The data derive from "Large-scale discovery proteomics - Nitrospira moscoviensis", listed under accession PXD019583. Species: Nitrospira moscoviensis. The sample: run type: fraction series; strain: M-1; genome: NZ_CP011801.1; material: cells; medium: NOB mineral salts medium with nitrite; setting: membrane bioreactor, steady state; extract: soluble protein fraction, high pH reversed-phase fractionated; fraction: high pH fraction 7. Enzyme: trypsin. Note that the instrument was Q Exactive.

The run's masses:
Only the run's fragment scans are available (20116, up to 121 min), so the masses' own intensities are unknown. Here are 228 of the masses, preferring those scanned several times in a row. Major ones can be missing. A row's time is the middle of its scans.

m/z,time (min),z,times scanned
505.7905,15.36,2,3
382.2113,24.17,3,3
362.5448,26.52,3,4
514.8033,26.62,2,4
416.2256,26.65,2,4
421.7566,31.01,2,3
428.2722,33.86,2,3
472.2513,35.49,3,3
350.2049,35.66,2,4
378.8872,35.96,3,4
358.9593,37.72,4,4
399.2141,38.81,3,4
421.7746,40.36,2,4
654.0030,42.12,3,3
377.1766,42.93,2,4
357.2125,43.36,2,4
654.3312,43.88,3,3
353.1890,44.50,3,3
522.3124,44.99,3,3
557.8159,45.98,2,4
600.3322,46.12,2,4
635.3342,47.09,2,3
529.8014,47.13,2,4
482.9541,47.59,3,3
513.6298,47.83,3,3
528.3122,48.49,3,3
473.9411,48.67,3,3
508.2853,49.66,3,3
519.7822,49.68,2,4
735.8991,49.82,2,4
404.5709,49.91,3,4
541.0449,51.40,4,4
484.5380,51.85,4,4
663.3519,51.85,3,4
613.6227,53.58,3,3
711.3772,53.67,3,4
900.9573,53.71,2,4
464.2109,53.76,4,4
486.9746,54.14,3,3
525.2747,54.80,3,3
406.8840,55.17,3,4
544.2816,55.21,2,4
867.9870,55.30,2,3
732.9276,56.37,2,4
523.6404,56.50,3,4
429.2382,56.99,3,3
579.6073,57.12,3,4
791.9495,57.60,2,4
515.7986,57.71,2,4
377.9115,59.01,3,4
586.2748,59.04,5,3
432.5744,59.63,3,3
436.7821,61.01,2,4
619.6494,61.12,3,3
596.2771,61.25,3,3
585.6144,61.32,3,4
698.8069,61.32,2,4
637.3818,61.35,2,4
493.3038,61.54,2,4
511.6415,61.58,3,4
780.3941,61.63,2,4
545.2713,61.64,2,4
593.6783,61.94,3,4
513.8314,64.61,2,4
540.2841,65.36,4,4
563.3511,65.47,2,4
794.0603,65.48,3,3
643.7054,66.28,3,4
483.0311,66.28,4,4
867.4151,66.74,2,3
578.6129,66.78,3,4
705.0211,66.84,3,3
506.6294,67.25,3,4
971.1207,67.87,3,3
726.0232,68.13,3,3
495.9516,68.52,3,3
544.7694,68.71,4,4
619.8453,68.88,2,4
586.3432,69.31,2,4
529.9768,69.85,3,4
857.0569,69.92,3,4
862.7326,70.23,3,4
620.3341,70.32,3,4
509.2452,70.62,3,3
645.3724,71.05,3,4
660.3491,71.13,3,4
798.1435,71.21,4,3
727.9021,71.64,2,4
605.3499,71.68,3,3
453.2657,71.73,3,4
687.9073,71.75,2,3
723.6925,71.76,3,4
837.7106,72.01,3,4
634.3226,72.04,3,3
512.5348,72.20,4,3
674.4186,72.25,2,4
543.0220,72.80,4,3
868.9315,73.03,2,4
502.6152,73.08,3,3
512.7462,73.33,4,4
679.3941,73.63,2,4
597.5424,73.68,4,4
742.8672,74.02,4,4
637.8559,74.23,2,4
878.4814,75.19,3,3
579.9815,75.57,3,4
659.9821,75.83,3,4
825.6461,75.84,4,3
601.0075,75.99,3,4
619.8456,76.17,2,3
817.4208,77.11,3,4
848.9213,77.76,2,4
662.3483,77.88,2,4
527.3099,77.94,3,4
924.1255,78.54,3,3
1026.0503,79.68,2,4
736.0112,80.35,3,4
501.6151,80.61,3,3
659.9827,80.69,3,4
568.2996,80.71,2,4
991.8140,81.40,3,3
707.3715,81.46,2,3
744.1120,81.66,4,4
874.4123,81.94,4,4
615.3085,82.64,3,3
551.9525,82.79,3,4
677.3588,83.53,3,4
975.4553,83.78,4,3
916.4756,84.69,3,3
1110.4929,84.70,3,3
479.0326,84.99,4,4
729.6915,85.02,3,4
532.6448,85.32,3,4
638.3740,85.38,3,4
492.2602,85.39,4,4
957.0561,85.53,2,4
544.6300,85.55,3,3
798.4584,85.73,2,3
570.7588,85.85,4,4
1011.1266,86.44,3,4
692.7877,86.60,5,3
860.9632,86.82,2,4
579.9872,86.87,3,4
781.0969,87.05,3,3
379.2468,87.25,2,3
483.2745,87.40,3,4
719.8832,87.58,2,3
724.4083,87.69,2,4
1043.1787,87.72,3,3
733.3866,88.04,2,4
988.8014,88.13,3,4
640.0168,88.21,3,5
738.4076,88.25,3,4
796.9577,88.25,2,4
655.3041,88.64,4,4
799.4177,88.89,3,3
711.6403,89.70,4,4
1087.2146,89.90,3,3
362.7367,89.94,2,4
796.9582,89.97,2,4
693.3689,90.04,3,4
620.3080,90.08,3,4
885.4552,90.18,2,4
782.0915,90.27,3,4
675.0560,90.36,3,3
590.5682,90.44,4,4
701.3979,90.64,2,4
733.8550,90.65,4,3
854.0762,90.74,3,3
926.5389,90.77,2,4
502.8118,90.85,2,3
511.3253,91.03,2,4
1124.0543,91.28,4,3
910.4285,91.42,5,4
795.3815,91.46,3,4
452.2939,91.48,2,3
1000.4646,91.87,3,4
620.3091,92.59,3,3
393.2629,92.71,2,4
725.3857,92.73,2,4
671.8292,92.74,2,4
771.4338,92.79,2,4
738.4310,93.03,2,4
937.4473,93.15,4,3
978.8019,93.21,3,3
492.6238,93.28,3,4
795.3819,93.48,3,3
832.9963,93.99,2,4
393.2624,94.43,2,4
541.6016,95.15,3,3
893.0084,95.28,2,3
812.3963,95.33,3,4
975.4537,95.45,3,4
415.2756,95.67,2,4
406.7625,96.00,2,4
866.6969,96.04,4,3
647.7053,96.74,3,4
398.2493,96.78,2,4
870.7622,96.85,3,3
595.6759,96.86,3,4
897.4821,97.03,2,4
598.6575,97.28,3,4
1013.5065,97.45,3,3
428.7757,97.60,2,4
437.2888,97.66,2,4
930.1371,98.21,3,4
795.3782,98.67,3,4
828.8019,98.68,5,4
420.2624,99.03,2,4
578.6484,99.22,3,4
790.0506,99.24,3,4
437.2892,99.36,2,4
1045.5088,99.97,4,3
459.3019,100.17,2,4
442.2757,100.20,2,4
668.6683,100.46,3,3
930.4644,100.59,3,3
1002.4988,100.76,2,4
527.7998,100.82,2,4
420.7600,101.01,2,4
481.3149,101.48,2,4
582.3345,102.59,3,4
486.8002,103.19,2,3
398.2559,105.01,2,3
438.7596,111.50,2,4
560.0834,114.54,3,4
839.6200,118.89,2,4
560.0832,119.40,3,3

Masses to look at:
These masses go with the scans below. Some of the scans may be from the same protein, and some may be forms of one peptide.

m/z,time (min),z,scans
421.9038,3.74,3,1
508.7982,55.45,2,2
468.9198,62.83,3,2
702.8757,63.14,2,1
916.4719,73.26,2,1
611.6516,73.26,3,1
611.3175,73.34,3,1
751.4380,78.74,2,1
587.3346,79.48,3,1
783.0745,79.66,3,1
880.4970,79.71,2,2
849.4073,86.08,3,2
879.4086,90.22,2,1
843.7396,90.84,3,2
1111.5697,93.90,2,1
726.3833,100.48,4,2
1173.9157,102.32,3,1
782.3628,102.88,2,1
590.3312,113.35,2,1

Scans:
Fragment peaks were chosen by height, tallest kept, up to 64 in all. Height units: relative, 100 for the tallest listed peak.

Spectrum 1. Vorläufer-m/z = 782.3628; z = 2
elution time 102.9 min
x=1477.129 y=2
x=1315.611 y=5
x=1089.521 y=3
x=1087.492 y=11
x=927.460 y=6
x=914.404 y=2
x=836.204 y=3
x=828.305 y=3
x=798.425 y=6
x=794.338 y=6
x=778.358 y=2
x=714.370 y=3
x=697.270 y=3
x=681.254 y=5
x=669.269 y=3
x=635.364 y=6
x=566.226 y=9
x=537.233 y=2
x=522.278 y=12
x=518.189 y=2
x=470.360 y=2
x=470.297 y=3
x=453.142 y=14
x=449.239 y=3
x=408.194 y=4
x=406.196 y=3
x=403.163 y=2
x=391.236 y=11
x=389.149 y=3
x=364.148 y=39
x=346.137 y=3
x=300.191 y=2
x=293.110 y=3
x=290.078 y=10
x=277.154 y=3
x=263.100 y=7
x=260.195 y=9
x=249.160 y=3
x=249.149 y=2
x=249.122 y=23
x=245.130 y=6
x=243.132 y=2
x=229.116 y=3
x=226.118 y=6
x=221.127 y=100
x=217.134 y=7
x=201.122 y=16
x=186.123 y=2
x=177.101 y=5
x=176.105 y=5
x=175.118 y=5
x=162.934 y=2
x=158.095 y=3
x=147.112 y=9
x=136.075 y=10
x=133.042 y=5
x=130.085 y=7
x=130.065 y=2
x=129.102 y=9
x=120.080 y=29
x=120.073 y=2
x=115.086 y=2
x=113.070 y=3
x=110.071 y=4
Fragment annotation:
120.08 → immonium F
129.10 → y1-H2O
130.09 → y1-NH3
133.04 → immonium C(cam)
136.08 → immonium Y
147.11 → y1
201.12 → DI-CO internal
217.13 → LM-CO internal
221.13 → a2
229.12 → DI internal
245.13 → LM internal
249.12 → b2
249.16 → YL-CO internal
260.20 → y2
263.10 → FD internal
277.15 → YL internal
290.08 → C(+57.02)E internal
293.11 → EY internal
346.14 → b3-H2O
364.15 → b3
389.15 → DIC(+57.02) internal
391.24 → y3
403.16 → IC(+57.02)E internal
406.20 → EYL internal
408.19 → YLM internal
453.14 → C(+57.02)EY internal
518.19 → DIC(+57.02)E internal
522.28 → y4
537.23 → EYLM internal
566.23 → IC(+57.02)EY internal
635.36 → y5
798.43 → y6
927.46 → y7
1087.49 → y8
1315.61 → y10
Suggested sequence: TFDIC(+57.02)EYLMMLK
Probability: 99%
Close rivals: none
Protein: Putative Fe-S oxidoreductase (NITMOv2_4340, A0A0K2GIF4)

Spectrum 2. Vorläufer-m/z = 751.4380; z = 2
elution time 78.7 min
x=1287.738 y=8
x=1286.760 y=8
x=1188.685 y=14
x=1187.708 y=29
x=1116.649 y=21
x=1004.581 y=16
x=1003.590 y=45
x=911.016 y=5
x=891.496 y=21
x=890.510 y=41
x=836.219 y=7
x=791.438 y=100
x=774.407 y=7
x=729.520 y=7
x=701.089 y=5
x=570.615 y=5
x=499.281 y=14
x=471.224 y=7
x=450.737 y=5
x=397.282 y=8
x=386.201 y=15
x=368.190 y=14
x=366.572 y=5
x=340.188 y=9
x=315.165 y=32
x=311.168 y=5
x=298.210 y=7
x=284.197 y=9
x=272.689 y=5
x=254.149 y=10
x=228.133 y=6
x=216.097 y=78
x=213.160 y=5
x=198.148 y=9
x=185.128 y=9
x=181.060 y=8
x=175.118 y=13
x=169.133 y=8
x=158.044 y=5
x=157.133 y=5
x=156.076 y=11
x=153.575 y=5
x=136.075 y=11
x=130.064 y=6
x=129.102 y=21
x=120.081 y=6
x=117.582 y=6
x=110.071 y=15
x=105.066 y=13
Fragment annotation:
136.08 → immonium Y
157.13 → AL-CO internal
175.12 → y1
185.13 → AL internal
213.16 → LV internal
216.10 → b2
228.13 → QV internal
254.15 → PVG internal
284.20 → VAL internal
298.21 → ALL internal
315.17 → b3
368.19 → b4-H2O
386.20 → b4
397.28 → VALL internal
499.28 → b5
774.41 → y7-NH3
791.44 → y7
890.51 → y8
1003.59 → y9
1187.71 → y11
Suggested sequence: SQVALLVPVGYSLR
Probability: 99%
Close rivals: none
Protein: Putative TonB protein (NITMOv2_0910, A0A0K2G8Z7)

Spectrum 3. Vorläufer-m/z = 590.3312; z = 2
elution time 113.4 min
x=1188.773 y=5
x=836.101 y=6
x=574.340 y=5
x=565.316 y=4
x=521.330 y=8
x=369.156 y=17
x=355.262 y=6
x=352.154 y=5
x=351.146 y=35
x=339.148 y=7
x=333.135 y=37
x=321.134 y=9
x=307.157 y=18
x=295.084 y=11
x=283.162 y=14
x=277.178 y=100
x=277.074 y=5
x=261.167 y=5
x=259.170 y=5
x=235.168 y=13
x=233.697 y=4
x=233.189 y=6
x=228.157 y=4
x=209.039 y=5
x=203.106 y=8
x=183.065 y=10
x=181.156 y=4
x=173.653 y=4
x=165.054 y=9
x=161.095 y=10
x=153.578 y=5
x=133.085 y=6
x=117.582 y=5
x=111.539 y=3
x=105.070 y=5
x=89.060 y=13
Fragment annotation: -
Suggested sequence: unidentified

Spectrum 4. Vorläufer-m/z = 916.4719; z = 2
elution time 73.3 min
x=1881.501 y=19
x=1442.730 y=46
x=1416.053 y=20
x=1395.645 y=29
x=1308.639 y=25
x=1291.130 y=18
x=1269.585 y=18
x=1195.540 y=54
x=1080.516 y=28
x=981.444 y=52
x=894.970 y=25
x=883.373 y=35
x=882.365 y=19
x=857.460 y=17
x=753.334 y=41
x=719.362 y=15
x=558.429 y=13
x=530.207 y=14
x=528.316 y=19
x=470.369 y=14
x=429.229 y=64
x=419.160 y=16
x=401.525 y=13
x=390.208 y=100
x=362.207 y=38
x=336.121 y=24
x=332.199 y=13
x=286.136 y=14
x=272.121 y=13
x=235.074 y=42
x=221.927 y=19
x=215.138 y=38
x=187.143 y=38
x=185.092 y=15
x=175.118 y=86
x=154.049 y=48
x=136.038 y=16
Fragment annotation:
175.12 → y1
187.14 → a2
215.14 → b2
362.21 → b3
390.21 → y4
429.23 → y8++
528.32 → b5-H2O
857.46 → y8
1269.59 → y11-NH3
1442.73 → b12
Suggested sequence: TLFLAWQDVRPDGGTR
Probability: 90%
Close rivals: none
Protein: HIRAN domain family (NITMOv2_1463, A0A0K2GAB7)

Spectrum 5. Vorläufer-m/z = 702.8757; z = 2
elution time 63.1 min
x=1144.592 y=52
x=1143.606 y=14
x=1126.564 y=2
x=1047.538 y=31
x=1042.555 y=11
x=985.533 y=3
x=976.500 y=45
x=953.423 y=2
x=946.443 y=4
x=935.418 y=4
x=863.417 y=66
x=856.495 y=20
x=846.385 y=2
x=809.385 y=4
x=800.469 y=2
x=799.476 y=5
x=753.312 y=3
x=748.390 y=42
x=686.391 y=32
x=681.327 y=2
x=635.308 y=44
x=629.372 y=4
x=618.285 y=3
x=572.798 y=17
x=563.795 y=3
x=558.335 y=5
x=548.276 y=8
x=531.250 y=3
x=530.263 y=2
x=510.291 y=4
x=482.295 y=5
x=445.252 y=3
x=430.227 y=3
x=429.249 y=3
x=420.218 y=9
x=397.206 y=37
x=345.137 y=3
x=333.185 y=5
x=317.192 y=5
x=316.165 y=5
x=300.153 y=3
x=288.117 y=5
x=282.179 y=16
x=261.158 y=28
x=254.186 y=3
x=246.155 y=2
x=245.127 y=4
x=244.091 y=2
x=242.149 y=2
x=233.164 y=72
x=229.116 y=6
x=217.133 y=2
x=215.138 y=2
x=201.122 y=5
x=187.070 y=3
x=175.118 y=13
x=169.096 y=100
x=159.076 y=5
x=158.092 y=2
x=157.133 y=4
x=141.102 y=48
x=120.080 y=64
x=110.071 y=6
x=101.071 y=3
Fragment annotation:
101.07 → immonium Q
120.08 → immonium F
141.10 → PA-CO internal
158.09 → y1-NH3
159.08 → GT internal
169.10 → PA internal
175.12 → y1
201.12 → IS internal
217.13 → FP-CO internal
229.12 → ID internal
233.16 → a2
245.13 → FP internal
261.16 → b2
282.18 → PAI internal
300.15 → AID internal
316.17 → FPA internal
333.19 → y3
397.21 → PAID internal
420.22 → y4
429.25 → b4
510.29 → PAIDI internal
530.26 → y5-H2O
531.25 → y5-NH3
548.28 → y5
563.80 → y11-H2O++
572.80 → y11++
618.29 → y6-NH3
635.31 → y6
748.39 → y7
846.39 → y8-NH3
863.42 → y8
976.50 → y9
985.53 → b9
1047.54 → y10
1144.59 → y11
Suggested sequence: IFPAIDISQSGTR
Probability: 99%
Close rivals: none
Protein: Transcription termination factor Rho (rho, A0A0K2G8R5)
Probably co-isolated: TLNHGDDISLQVVEATTAHQQYGTGR (4+), giving b2 215.14, y6 681.33, b7 753.31, y7 809.39, y8 946.44, b9 953.42

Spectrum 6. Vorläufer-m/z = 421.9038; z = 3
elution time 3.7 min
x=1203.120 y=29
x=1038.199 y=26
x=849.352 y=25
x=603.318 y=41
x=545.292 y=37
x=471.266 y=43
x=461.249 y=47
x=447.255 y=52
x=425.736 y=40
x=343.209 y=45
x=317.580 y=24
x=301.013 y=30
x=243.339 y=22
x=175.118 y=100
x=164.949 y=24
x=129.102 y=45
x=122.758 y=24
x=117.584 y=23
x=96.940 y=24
Fragment annotation:
175.12 → y1
343.21 → y3
425.74 → b8++
461.25 → b9++
471.27 → y5
545.29 → b11++
Suggested sequence: RRPPASQGAPAR
Probability: 90%
Close rivals: none
Protein: Putative Fe-S oxidoreductase (NITMOv2_4340, A0A0K2GIF4)

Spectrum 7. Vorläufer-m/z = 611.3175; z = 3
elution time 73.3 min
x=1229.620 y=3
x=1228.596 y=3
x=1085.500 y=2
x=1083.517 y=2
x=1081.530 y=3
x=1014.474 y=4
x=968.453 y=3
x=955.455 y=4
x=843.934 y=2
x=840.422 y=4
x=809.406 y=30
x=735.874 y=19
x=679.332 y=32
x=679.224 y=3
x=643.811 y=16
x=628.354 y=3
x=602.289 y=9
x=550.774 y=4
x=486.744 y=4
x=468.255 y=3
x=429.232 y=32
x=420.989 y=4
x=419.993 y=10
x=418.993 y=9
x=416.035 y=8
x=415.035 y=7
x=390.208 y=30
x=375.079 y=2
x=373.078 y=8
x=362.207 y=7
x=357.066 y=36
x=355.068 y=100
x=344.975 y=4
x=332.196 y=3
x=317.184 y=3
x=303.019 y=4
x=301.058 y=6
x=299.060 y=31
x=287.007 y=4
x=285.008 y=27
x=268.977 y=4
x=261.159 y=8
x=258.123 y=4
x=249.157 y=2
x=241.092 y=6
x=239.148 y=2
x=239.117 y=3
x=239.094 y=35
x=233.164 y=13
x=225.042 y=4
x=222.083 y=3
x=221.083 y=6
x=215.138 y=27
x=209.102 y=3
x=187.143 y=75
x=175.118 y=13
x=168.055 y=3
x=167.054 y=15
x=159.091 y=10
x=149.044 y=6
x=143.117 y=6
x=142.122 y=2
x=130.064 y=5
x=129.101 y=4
The same neutral mass as scan 4, at another charge and at about the same time. Shared peaks include scan 4's b2, b3, y1, y4 and y8++.
Fragment annotation:
159.09 → immonium W
175.12 → y1
187.14 → a2
215.14 → b2
233.16 → LF-CO internal
258.12 → AW internal
261.16 → LF internal
332.20 → FLA internal
362.21 → b3
390.21 → y4
429.23 → y8++
468.26 → DVRP internal
486.74 → y9++
550.77 → y10++
602.29 → y6
643.81 → y11++
679.33 → y12++
735.87 → y13++
809.41 → y14++
840.42 → y8-NH3
955.46 → y9-NH3
1083.52 → y10-NH3
Suggested sequence: TLFLAWQDVRPDGGTR
Probability: 99%
Close rivals: none
Protein: HIRAN domain family (NITMOv2_1463, A0A0K2GAB7)

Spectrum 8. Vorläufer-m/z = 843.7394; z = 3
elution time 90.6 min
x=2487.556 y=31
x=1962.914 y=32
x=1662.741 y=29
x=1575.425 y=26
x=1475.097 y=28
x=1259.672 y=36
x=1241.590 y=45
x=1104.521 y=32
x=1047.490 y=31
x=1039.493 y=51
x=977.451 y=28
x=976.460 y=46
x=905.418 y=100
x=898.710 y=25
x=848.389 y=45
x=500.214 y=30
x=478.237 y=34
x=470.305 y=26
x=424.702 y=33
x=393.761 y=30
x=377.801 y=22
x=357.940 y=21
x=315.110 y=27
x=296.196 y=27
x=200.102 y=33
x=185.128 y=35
Fragment annotation:
185.13 → AI internal
200.10 → AGA internal
315.11 → GPC(+57.02) internal
424.70 → y7++
470.31 → b4-H2O
478.24 → y4
500.21 → PC(+57.02)IE internal
848.39 → y7
905.42 → y8
976.46 → y9
1039.49 → b9
1047.49 → y10
1104.52 → y11
1241.59 → b11
Suggested sequence: VFKIDDYSAMAIAGAAGPC(+57.02)IEMAK
Probability: 90%
Close rivals: none
Protein: Proteasome subunit beta (prcB, A0A0K2GG69)

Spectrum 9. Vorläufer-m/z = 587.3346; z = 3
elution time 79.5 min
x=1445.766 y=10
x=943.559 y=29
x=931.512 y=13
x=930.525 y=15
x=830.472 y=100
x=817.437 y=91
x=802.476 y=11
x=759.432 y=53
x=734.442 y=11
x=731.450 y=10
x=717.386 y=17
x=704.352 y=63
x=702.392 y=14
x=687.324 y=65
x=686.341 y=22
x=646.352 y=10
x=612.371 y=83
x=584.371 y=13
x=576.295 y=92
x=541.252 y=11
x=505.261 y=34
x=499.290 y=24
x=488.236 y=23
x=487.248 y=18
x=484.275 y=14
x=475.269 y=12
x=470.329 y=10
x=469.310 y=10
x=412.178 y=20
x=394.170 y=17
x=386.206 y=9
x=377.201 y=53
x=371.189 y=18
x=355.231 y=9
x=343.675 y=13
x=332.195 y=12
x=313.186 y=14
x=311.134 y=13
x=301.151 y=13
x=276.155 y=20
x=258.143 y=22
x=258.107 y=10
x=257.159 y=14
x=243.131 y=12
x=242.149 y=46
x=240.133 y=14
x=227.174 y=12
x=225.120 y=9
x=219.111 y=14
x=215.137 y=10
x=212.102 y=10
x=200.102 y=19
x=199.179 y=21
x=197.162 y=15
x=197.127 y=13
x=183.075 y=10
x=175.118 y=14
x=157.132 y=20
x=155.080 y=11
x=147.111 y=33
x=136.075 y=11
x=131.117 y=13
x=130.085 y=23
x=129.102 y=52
Fragment annotation:
129.10 → y1-H2O
130.09 → y1-NH3
147.11 → y1
199.18 → LI-CO internal
200.10 → QA internal
215.14 → EL-CO internal
219.11 → FA internal
225.12 → EL-H2O internal
227.17 → LI internal
240.13 → b2-NH3
242.15 → LQ internal
243.13 → EL internal
257.16 → b2
258.11 → QE internal
258.14 → y2-H2O
276.16 → y2
301.15 → AQT internal
313.19 → LQA internal
332.20 → IFA internal
343.68 → y6-H2O++
355.23 → ILQ internal
371.19 → QEL internal
377.20 → y3
386.21 → b3
484.28 → QELI internal
487.25 → y4-H2O
488.24 → y4-NH3
499.29 → b4
505.26 → y4
576.30 → y5
584.37 → a5
612.37 → b5
686.34 → y6-H2O
687.32 → y6-NH3
704.35 → y6
759.43 → b6
802.48 → a7
817.44 → y7
830.47 → b7
930.53 → y8
943.56 → b8
Suggested sequence: KQELIFAILQAQTEK
Probability: 99%
Close rivals: none
Protein: Transcription termination factor Rho (rho, A0A0K2G8R5)

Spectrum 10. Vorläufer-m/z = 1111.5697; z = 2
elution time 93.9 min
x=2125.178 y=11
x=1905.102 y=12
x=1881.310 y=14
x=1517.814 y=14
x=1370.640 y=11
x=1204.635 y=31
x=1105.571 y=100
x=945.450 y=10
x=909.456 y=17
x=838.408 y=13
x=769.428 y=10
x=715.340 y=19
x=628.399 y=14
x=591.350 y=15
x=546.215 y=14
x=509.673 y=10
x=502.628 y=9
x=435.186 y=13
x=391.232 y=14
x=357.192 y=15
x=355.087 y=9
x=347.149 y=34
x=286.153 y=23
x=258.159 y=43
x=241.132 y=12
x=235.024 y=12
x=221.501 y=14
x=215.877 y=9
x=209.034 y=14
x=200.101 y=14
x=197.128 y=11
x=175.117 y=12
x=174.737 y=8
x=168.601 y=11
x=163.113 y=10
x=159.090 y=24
Fragment annotation:
159.09 → immonium W
197.13 → VP internal
200.10 → AQ internal
258.16 → a2
286.15 → b2
357.19 → b3
391.23 → y3
435.19 → GYDV internal
591.35 → y5
838.41 → y7
909.46 → y8
1105.57 → y10
1204.64 → y11
1517.81 → y14
Suggested sequence: WVAQGYDVVVPVASC(+57.02)SLMLK
Probability: 90%
Close rivals: none
Protein: Putative Fe-S oxidoreductase (NITMOv2_4340, A0A0K2GIF4)

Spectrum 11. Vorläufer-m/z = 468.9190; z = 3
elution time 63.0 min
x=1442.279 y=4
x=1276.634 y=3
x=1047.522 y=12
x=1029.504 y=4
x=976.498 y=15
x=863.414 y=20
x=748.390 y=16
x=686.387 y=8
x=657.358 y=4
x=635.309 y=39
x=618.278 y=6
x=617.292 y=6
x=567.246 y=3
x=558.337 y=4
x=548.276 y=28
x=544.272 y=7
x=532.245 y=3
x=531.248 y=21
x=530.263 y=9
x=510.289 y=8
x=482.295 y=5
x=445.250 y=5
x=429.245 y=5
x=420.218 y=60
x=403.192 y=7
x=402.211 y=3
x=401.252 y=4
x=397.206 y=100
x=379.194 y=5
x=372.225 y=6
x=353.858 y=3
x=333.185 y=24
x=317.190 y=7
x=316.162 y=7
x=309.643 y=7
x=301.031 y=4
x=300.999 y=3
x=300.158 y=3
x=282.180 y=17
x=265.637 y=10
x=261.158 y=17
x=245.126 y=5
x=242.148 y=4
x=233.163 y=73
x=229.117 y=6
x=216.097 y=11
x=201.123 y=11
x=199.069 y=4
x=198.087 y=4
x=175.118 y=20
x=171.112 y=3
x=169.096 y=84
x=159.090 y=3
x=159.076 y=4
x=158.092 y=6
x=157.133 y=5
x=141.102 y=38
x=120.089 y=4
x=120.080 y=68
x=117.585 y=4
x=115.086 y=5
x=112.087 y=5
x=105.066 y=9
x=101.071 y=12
Same neutral mass as scan 5, at another charge and at about the same time. Recurring here: that scan's y1, y3, y4, y5, y6, y7, y8 and y9.
Fragment annotation:
101.07 → immonium Q
112.09 → immonium R-NH3
120.08 → immonium F
141.10 → PA-CO internal
158.09 → y1-NH3
159.08 → GT internal
169.10 → PA internal
175.12 → y1
198.09 → SQ-H2O internal
201.12 → IS internal
216.10 → SQ internal
229.12 → ID internal
233.16 → a2
245.13 → FP internal
261.16 → b2
265.64 → y5-H2O++
282.18 → PAI internal
309.64 → y6-NH3++
316.16 → y3-NH3
333.19 → y3
397.21 → PAID internal
401.25 → a4
402.21 → y4-H2O
403.19 → y4-NH3
420.22 → y4
429.25 → b4
510.29 → PAIDI internal
530.26 → y5-H2O
531.25 → y5-NH3
548.28 → y5
617.29 → y6-H2O
618.28 → y6-NH3
635.31 → y6
657.36 → b6
748.39 → y7
863.41 → y8
976.50 → y9
Suggested sequence: IFPAIDISQSGTR
Probability: 99%
Close rivals: none
Protein: Transcription termination factor Rho (rho, A0A0K2G8R5)

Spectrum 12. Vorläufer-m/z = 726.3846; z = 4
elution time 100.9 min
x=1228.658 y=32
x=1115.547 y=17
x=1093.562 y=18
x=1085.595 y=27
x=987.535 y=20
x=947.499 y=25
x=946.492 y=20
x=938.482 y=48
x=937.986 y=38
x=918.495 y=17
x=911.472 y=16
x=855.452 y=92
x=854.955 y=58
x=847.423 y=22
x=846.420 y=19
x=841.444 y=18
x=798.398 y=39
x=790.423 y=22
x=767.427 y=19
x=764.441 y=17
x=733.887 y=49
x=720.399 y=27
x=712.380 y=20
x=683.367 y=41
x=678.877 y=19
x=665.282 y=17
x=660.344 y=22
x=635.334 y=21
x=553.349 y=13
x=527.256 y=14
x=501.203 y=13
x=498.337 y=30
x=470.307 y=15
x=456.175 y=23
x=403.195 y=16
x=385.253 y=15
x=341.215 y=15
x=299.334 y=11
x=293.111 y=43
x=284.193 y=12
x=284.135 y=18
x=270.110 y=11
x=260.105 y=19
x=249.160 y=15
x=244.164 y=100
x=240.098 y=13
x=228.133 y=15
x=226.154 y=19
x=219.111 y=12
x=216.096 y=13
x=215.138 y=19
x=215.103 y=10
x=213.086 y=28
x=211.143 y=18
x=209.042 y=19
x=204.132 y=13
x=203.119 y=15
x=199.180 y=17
Fragment annotation:
226.15 → y2-H2O
244.16 → y2
284.19 → GLL internal
456.18 → YEY internal
635.33 → y5
660.34 → b5
683.37 → b12++
733.89 → b13++
790.42 → b14++
798.40 → y6
846.42 → b7
854.96 → b15++
855.45 → b15++ isotope
911.47 → y7
937.99 → b17-H2O++
938.48 → b17-NH3++
987.54 → b18-H2O++
1228.66 → b11
Suggested sequence: RFQLDEGVGLLHTLEPSVIYEYVPK
Probability: 90%
Close rivals: none
Protein: LPS-assembly protein LptD (NITMOv2_1443, A0A0K2GA99)

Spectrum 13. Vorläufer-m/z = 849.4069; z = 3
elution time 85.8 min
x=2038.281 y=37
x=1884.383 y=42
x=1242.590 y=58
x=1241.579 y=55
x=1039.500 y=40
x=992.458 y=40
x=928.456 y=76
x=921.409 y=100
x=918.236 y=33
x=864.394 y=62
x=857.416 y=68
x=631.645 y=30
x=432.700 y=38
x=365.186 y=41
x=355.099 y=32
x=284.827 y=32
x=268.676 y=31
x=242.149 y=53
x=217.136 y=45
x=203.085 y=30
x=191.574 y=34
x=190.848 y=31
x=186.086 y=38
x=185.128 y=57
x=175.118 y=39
Fragment annotation:
242.15 → IAG internal
365.19 → y3
432.70 → y7++
857.42 → y8-CH4SO
864.39 → y7
921.41 → y8
928.46 → y9-CH4SO
992.46 → y9
1039.50 → b9
1241.58 → b11
1242.59 → b11 isotope
Suggested sequence: VFKIDDYSAMAIAGAAGPC(+57.02)IEM(+15.99)AK picked at isotope +1
Probability: 90%
Close rivals: none
Protein: Proteasome subunit beta (prcB, A0A0K2GG69)

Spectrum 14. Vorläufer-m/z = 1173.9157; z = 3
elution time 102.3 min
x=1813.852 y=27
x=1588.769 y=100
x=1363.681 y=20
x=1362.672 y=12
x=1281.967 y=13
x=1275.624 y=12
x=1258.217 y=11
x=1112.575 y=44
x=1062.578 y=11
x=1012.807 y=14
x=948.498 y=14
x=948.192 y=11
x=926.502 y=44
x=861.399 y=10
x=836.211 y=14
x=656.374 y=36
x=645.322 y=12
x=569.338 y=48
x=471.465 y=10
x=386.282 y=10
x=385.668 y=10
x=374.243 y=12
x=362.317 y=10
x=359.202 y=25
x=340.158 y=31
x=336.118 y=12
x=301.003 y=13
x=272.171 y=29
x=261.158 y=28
Fragment annotation:
261.16 → b2
272.17 → y2
336.12 → YGD internal
340.16 → NPQ internal
359.20 → y3
374.24 → b3
569.34 → y5
656.37 → y6
926.50 → y9
948.50 → b9
1112.58 → y10
1362.67 → y12
1363.68 → y12 isotope
1588.77 → y14
Suggested sequence: FLLASTSEVYGDPLVNPQPESYWGNVSPISPR
Probability: 90%
Close rivals: none
Protein: UDP-glucuronate decarboxylase (Uxs, A0A0K2GFL2)

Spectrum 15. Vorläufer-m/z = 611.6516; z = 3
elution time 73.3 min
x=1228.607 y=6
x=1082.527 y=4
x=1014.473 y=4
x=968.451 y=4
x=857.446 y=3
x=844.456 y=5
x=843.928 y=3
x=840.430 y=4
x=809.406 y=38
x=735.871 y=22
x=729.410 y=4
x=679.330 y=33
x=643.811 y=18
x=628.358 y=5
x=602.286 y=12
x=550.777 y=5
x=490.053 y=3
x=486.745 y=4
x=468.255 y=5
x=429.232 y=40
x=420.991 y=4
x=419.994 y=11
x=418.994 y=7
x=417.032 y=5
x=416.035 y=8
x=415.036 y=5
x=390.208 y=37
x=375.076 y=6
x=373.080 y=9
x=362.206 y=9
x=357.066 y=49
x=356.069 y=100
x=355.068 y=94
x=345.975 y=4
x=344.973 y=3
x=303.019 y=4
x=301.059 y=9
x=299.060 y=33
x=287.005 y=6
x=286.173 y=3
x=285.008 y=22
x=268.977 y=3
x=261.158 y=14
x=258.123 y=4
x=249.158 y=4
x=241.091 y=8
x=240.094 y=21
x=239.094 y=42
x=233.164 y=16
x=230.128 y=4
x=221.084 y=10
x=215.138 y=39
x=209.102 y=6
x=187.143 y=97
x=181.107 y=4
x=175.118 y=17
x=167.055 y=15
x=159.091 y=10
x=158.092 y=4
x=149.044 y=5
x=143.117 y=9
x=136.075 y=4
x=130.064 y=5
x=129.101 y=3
Fragment annotation:
158.09 → y1-NH3
159.09 → immonium W
175.12 → y1
187.14 → a2
215.14 → b2
362.21 → b3
390.21 → y4
429.23 → y8++
468.26 → DVRP internal
486.75 → y9++
550.78 → y10++
602.29 → y6
643.81 → y11++
679.33 → y12++
735.87 → y13++
809.41 → y14++
840.43 → y8-NH3
857.45 → y8
1082.53 → y10-H2O
Suggested sequence: TLFLAWQDVRPDGGTR picked at isotope +1
Probability: 99%
Close rivals: none
Protein: HIRAN domain family (NITMOv2_1463, A0A0K2GAB7)

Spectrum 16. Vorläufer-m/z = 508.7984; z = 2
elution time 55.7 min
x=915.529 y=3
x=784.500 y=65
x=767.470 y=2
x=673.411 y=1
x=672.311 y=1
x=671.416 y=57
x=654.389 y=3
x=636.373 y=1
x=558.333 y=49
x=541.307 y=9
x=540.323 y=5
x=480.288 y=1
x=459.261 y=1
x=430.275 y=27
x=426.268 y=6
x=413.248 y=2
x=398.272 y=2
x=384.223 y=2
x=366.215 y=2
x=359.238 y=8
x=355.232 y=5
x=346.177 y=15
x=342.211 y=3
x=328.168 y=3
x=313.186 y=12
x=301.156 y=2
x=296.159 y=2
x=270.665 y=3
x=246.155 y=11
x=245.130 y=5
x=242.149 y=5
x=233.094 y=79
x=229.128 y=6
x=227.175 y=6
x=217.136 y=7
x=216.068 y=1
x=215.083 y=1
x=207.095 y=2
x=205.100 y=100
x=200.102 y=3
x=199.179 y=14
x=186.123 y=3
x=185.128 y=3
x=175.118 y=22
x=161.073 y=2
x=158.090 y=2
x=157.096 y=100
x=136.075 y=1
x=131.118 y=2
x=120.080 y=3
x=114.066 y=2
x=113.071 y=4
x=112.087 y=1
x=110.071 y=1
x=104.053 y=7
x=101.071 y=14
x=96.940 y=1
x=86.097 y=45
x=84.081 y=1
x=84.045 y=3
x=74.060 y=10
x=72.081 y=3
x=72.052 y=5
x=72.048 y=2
Fragment annotation:
74.06 → a1
84.05 → immonium Q-NH3
86.10 → immonium L/I
101.07 → immonium Q
104.05 → immonium M
112.09 → immonium R-NH3
158.09 → y1-NH3
175.12 → y1
185.13 → AI internal
199.18 → LL-CO internal
200.10 → QA internal
205.10 → a2
215.08 → b2-H2O
217.14 → ML-CO internal
227.18 → LL internal
229.13 → y2-NH3
233.09 → b2
242.15 → LQ internal
245.13 → ML internal
246.16 → y2
313.19 → LQA internal
328.17 → b3-H2O
342.21 → y3-NH3
346.18 → b3
355.23 → LLQ internal
359.24 → y3
384.22 → QAIA internal
413.25 → y4-NH3
426.27 → LLQA internal
430.28 → y4
459.26 → b4
541.31 → y5-NH3
558.33 → y5
654.39 → y6-NH3
671.42 → y6
767.47 → y7-NH3
784.50 → y7
Suggested sequence: TMLLQAIAR
Probability: 99%
Close rivals: none
Protein: Transcription termination factor Rho (rho, A0A0K2G8R5)

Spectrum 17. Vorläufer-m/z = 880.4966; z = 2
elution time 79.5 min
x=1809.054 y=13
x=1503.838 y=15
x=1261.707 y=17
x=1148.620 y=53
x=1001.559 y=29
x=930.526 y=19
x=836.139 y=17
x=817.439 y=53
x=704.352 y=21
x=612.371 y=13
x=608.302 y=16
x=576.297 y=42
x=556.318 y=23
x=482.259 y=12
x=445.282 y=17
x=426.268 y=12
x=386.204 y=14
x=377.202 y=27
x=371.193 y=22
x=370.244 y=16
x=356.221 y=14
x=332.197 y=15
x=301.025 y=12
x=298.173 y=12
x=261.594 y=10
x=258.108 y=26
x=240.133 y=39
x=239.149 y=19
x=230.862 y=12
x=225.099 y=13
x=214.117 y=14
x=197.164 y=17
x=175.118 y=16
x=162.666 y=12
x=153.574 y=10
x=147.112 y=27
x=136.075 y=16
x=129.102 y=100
The same neutral mass as scan 9, at another charge and at about the same time. Recurring here: scan 9's b3, b5, y1, y3, y5, y6, y7 and y8.
Fragment annotation:
129.10 → y1-H2O
147.11 → y1
239.15 → b2-H2O
240.13 → b2-NH3
258.11 → QE internal
332.20 → IFA internal
371.19 → QEL internal
377.20 → y3
386.20 → b3
426.27 → AILQ internal
445.28 → LIFA internal
482.26 → b4-NH3
576.30 → y5
612.37 → b5
704.35 → y6
817.44 → y7
930.53 → y8
1001.56 → y9
1148.62 → y10
1261.71 → y11
1503.84 → y13
Suggested sequence: KQELIFAILQAQTEK
Probability: 99%
Close rivals: none
Protein: Transcription termination factor Rho (rho, A0A0K2G8R5)

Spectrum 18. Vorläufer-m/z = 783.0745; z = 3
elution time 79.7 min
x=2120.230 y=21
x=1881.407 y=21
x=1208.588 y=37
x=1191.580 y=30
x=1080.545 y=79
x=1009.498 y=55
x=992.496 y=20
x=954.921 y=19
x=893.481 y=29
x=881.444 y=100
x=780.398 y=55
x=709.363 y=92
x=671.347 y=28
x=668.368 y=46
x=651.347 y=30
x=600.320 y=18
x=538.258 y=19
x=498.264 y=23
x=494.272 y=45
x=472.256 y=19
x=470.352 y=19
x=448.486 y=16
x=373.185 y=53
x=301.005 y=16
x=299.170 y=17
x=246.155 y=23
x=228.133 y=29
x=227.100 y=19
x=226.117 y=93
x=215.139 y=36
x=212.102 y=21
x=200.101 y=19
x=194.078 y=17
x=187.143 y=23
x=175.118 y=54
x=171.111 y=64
Fragment annotation:
171.11 → b2
175.12 → y1
200.10 → QA internal
226.12 → PQ internal
228.13 → NL internal
246.16 → y2
299.17 → VQA internal
373.19 → PQF internal
472.26 → PQFV internal
494.27 → y4
538.26 → b6-NH3
651.35 → b7-NH3
668.37 → b7
671.35 → PQFVQA internal
709.36 → y6
780.40 → y7
881.44 → y8
893.48 → b9
1009.50 → y9
1080.55 → y10
1191.58 → y11-NH3
1208.59 → y11
Suggested sequence: AVVGNNLPQFVQAQTASQTFAR
Probability: 99%
Close rivals: none
Protein: LPS-assembly protein LptD (NITMOv2_1443, A0A0K2GA99)

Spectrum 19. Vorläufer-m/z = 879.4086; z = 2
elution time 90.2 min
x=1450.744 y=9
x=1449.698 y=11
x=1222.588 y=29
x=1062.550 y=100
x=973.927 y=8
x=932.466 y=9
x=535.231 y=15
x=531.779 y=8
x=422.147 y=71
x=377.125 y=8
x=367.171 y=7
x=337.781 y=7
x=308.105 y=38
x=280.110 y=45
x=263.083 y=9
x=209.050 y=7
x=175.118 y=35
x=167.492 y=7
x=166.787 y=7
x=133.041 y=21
Fragment annotation:
133.04 → a1
175.12 → y1
280.11 → a2
308.11 → b2
422.15 → b3
531.78 → y9++
535.23 → b4
1062.55 → y9
1222.59 → y10
1449.70 → y12
Suggested sequence: C(+57.02)FNLC(+57.02)PSFNTLLDR picked at isotope +1
Probability: 90%
Close rivals: none
Protein: Putative Fe-S oxidoreductase (NITMOv2_4340, A0A0K2GIF4)

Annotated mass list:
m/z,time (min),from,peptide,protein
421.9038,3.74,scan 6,RRPPASQGAPAR,Putative Fe-S oxidoreductase (A0A0K2GIF4)
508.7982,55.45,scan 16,TMLLQAIAR,rho
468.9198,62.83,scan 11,IFPAIDISQSGTR,rho
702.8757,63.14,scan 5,IFPAIDISQSGTR,rho
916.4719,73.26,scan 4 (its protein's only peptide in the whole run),TLFLAWQDVRPDGGTR,HIRAN domain family (A0A0K2GAB7) (rests on one peptide)
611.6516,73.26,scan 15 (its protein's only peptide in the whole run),TLFLAWQDVRPDGGTR picked at isotope +1,HIRAN domain family (A0A0K2GAB7) (rests on one peptide)
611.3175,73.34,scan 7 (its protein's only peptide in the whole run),TLFLAWQDVRPDGGTR,HIRAN domain family (A0A0K2GAB7) (rests on one peptide)
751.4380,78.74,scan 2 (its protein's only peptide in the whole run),SQVALLVPVGYSLR,Putative TonB protein (A0A0K2G8Z7) (rests on one peptide)
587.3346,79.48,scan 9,KQELIFAILQAQTEK,rho
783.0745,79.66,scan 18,AVVGNNLPQFVQAQTASQTFAR,LPS-assembly protein LptD (A0A0K2GA99)
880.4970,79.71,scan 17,KQELIFAILQAQTEK,rho
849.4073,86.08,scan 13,VFKIDDYSAMAIAGAAGPC(+57.02)IEM(+15.99)AK picked at isotope +1,prcB
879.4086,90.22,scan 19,C(+57.02)FNLC(+57.02)PSFNTLLDR picked at isotope +1,Putative Fe-S oxidoreductase (A0A0K2GIF4)
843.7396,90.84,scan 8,VFKIDDYSAMAIAGAAGPC(+57.02)IEMAK,prcB
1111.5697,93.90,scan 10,WVAQGYDVVVPVASC(+57.02)SLMLK,Putative Fe-S oxidoreductase (A0A0K2GIF4)
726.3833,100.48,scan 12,RFQLDEGVGLLHTLEPSVIYEYVPK,LPS-assembly protein LptD (A0A0K2GA99)
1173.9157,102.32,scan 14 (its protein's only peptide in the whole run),FLLASTSEVYGDPLVNPQPESYWGNVSPISPR,Uxs (rests on one peptide)
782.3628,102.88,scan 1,TFDIC(+57.02)EYLMMLK,Putative Fe-S oxidoreductase (A0A0K2GIF4)
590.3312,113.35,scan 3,unassigned,-

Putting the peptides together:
- Scans 1, 6, 10 and 19: 4 peptides of Putative Fe-S oxidoreductase (NITMOv2_4340, A0A0K2GIF4). These scans cover residues 32-45, 171-182, 249-268 and 287-298 of its 432 residues.
- Scans 5, 9, 11, 16 and 17: 3 peptides of Transcription termination factor Rho (rho, A0A0K2G8R5). These scans cover residues 39-53, 190-198 and 359-371 of its 423 residues.
- Scans 12 and 18: 2 peptides of LPS-assembly protein LptD (NITMOv2_1443, A0A0K2GA99). These scans cover residues 477-501 and 596-617 of its 813 residues.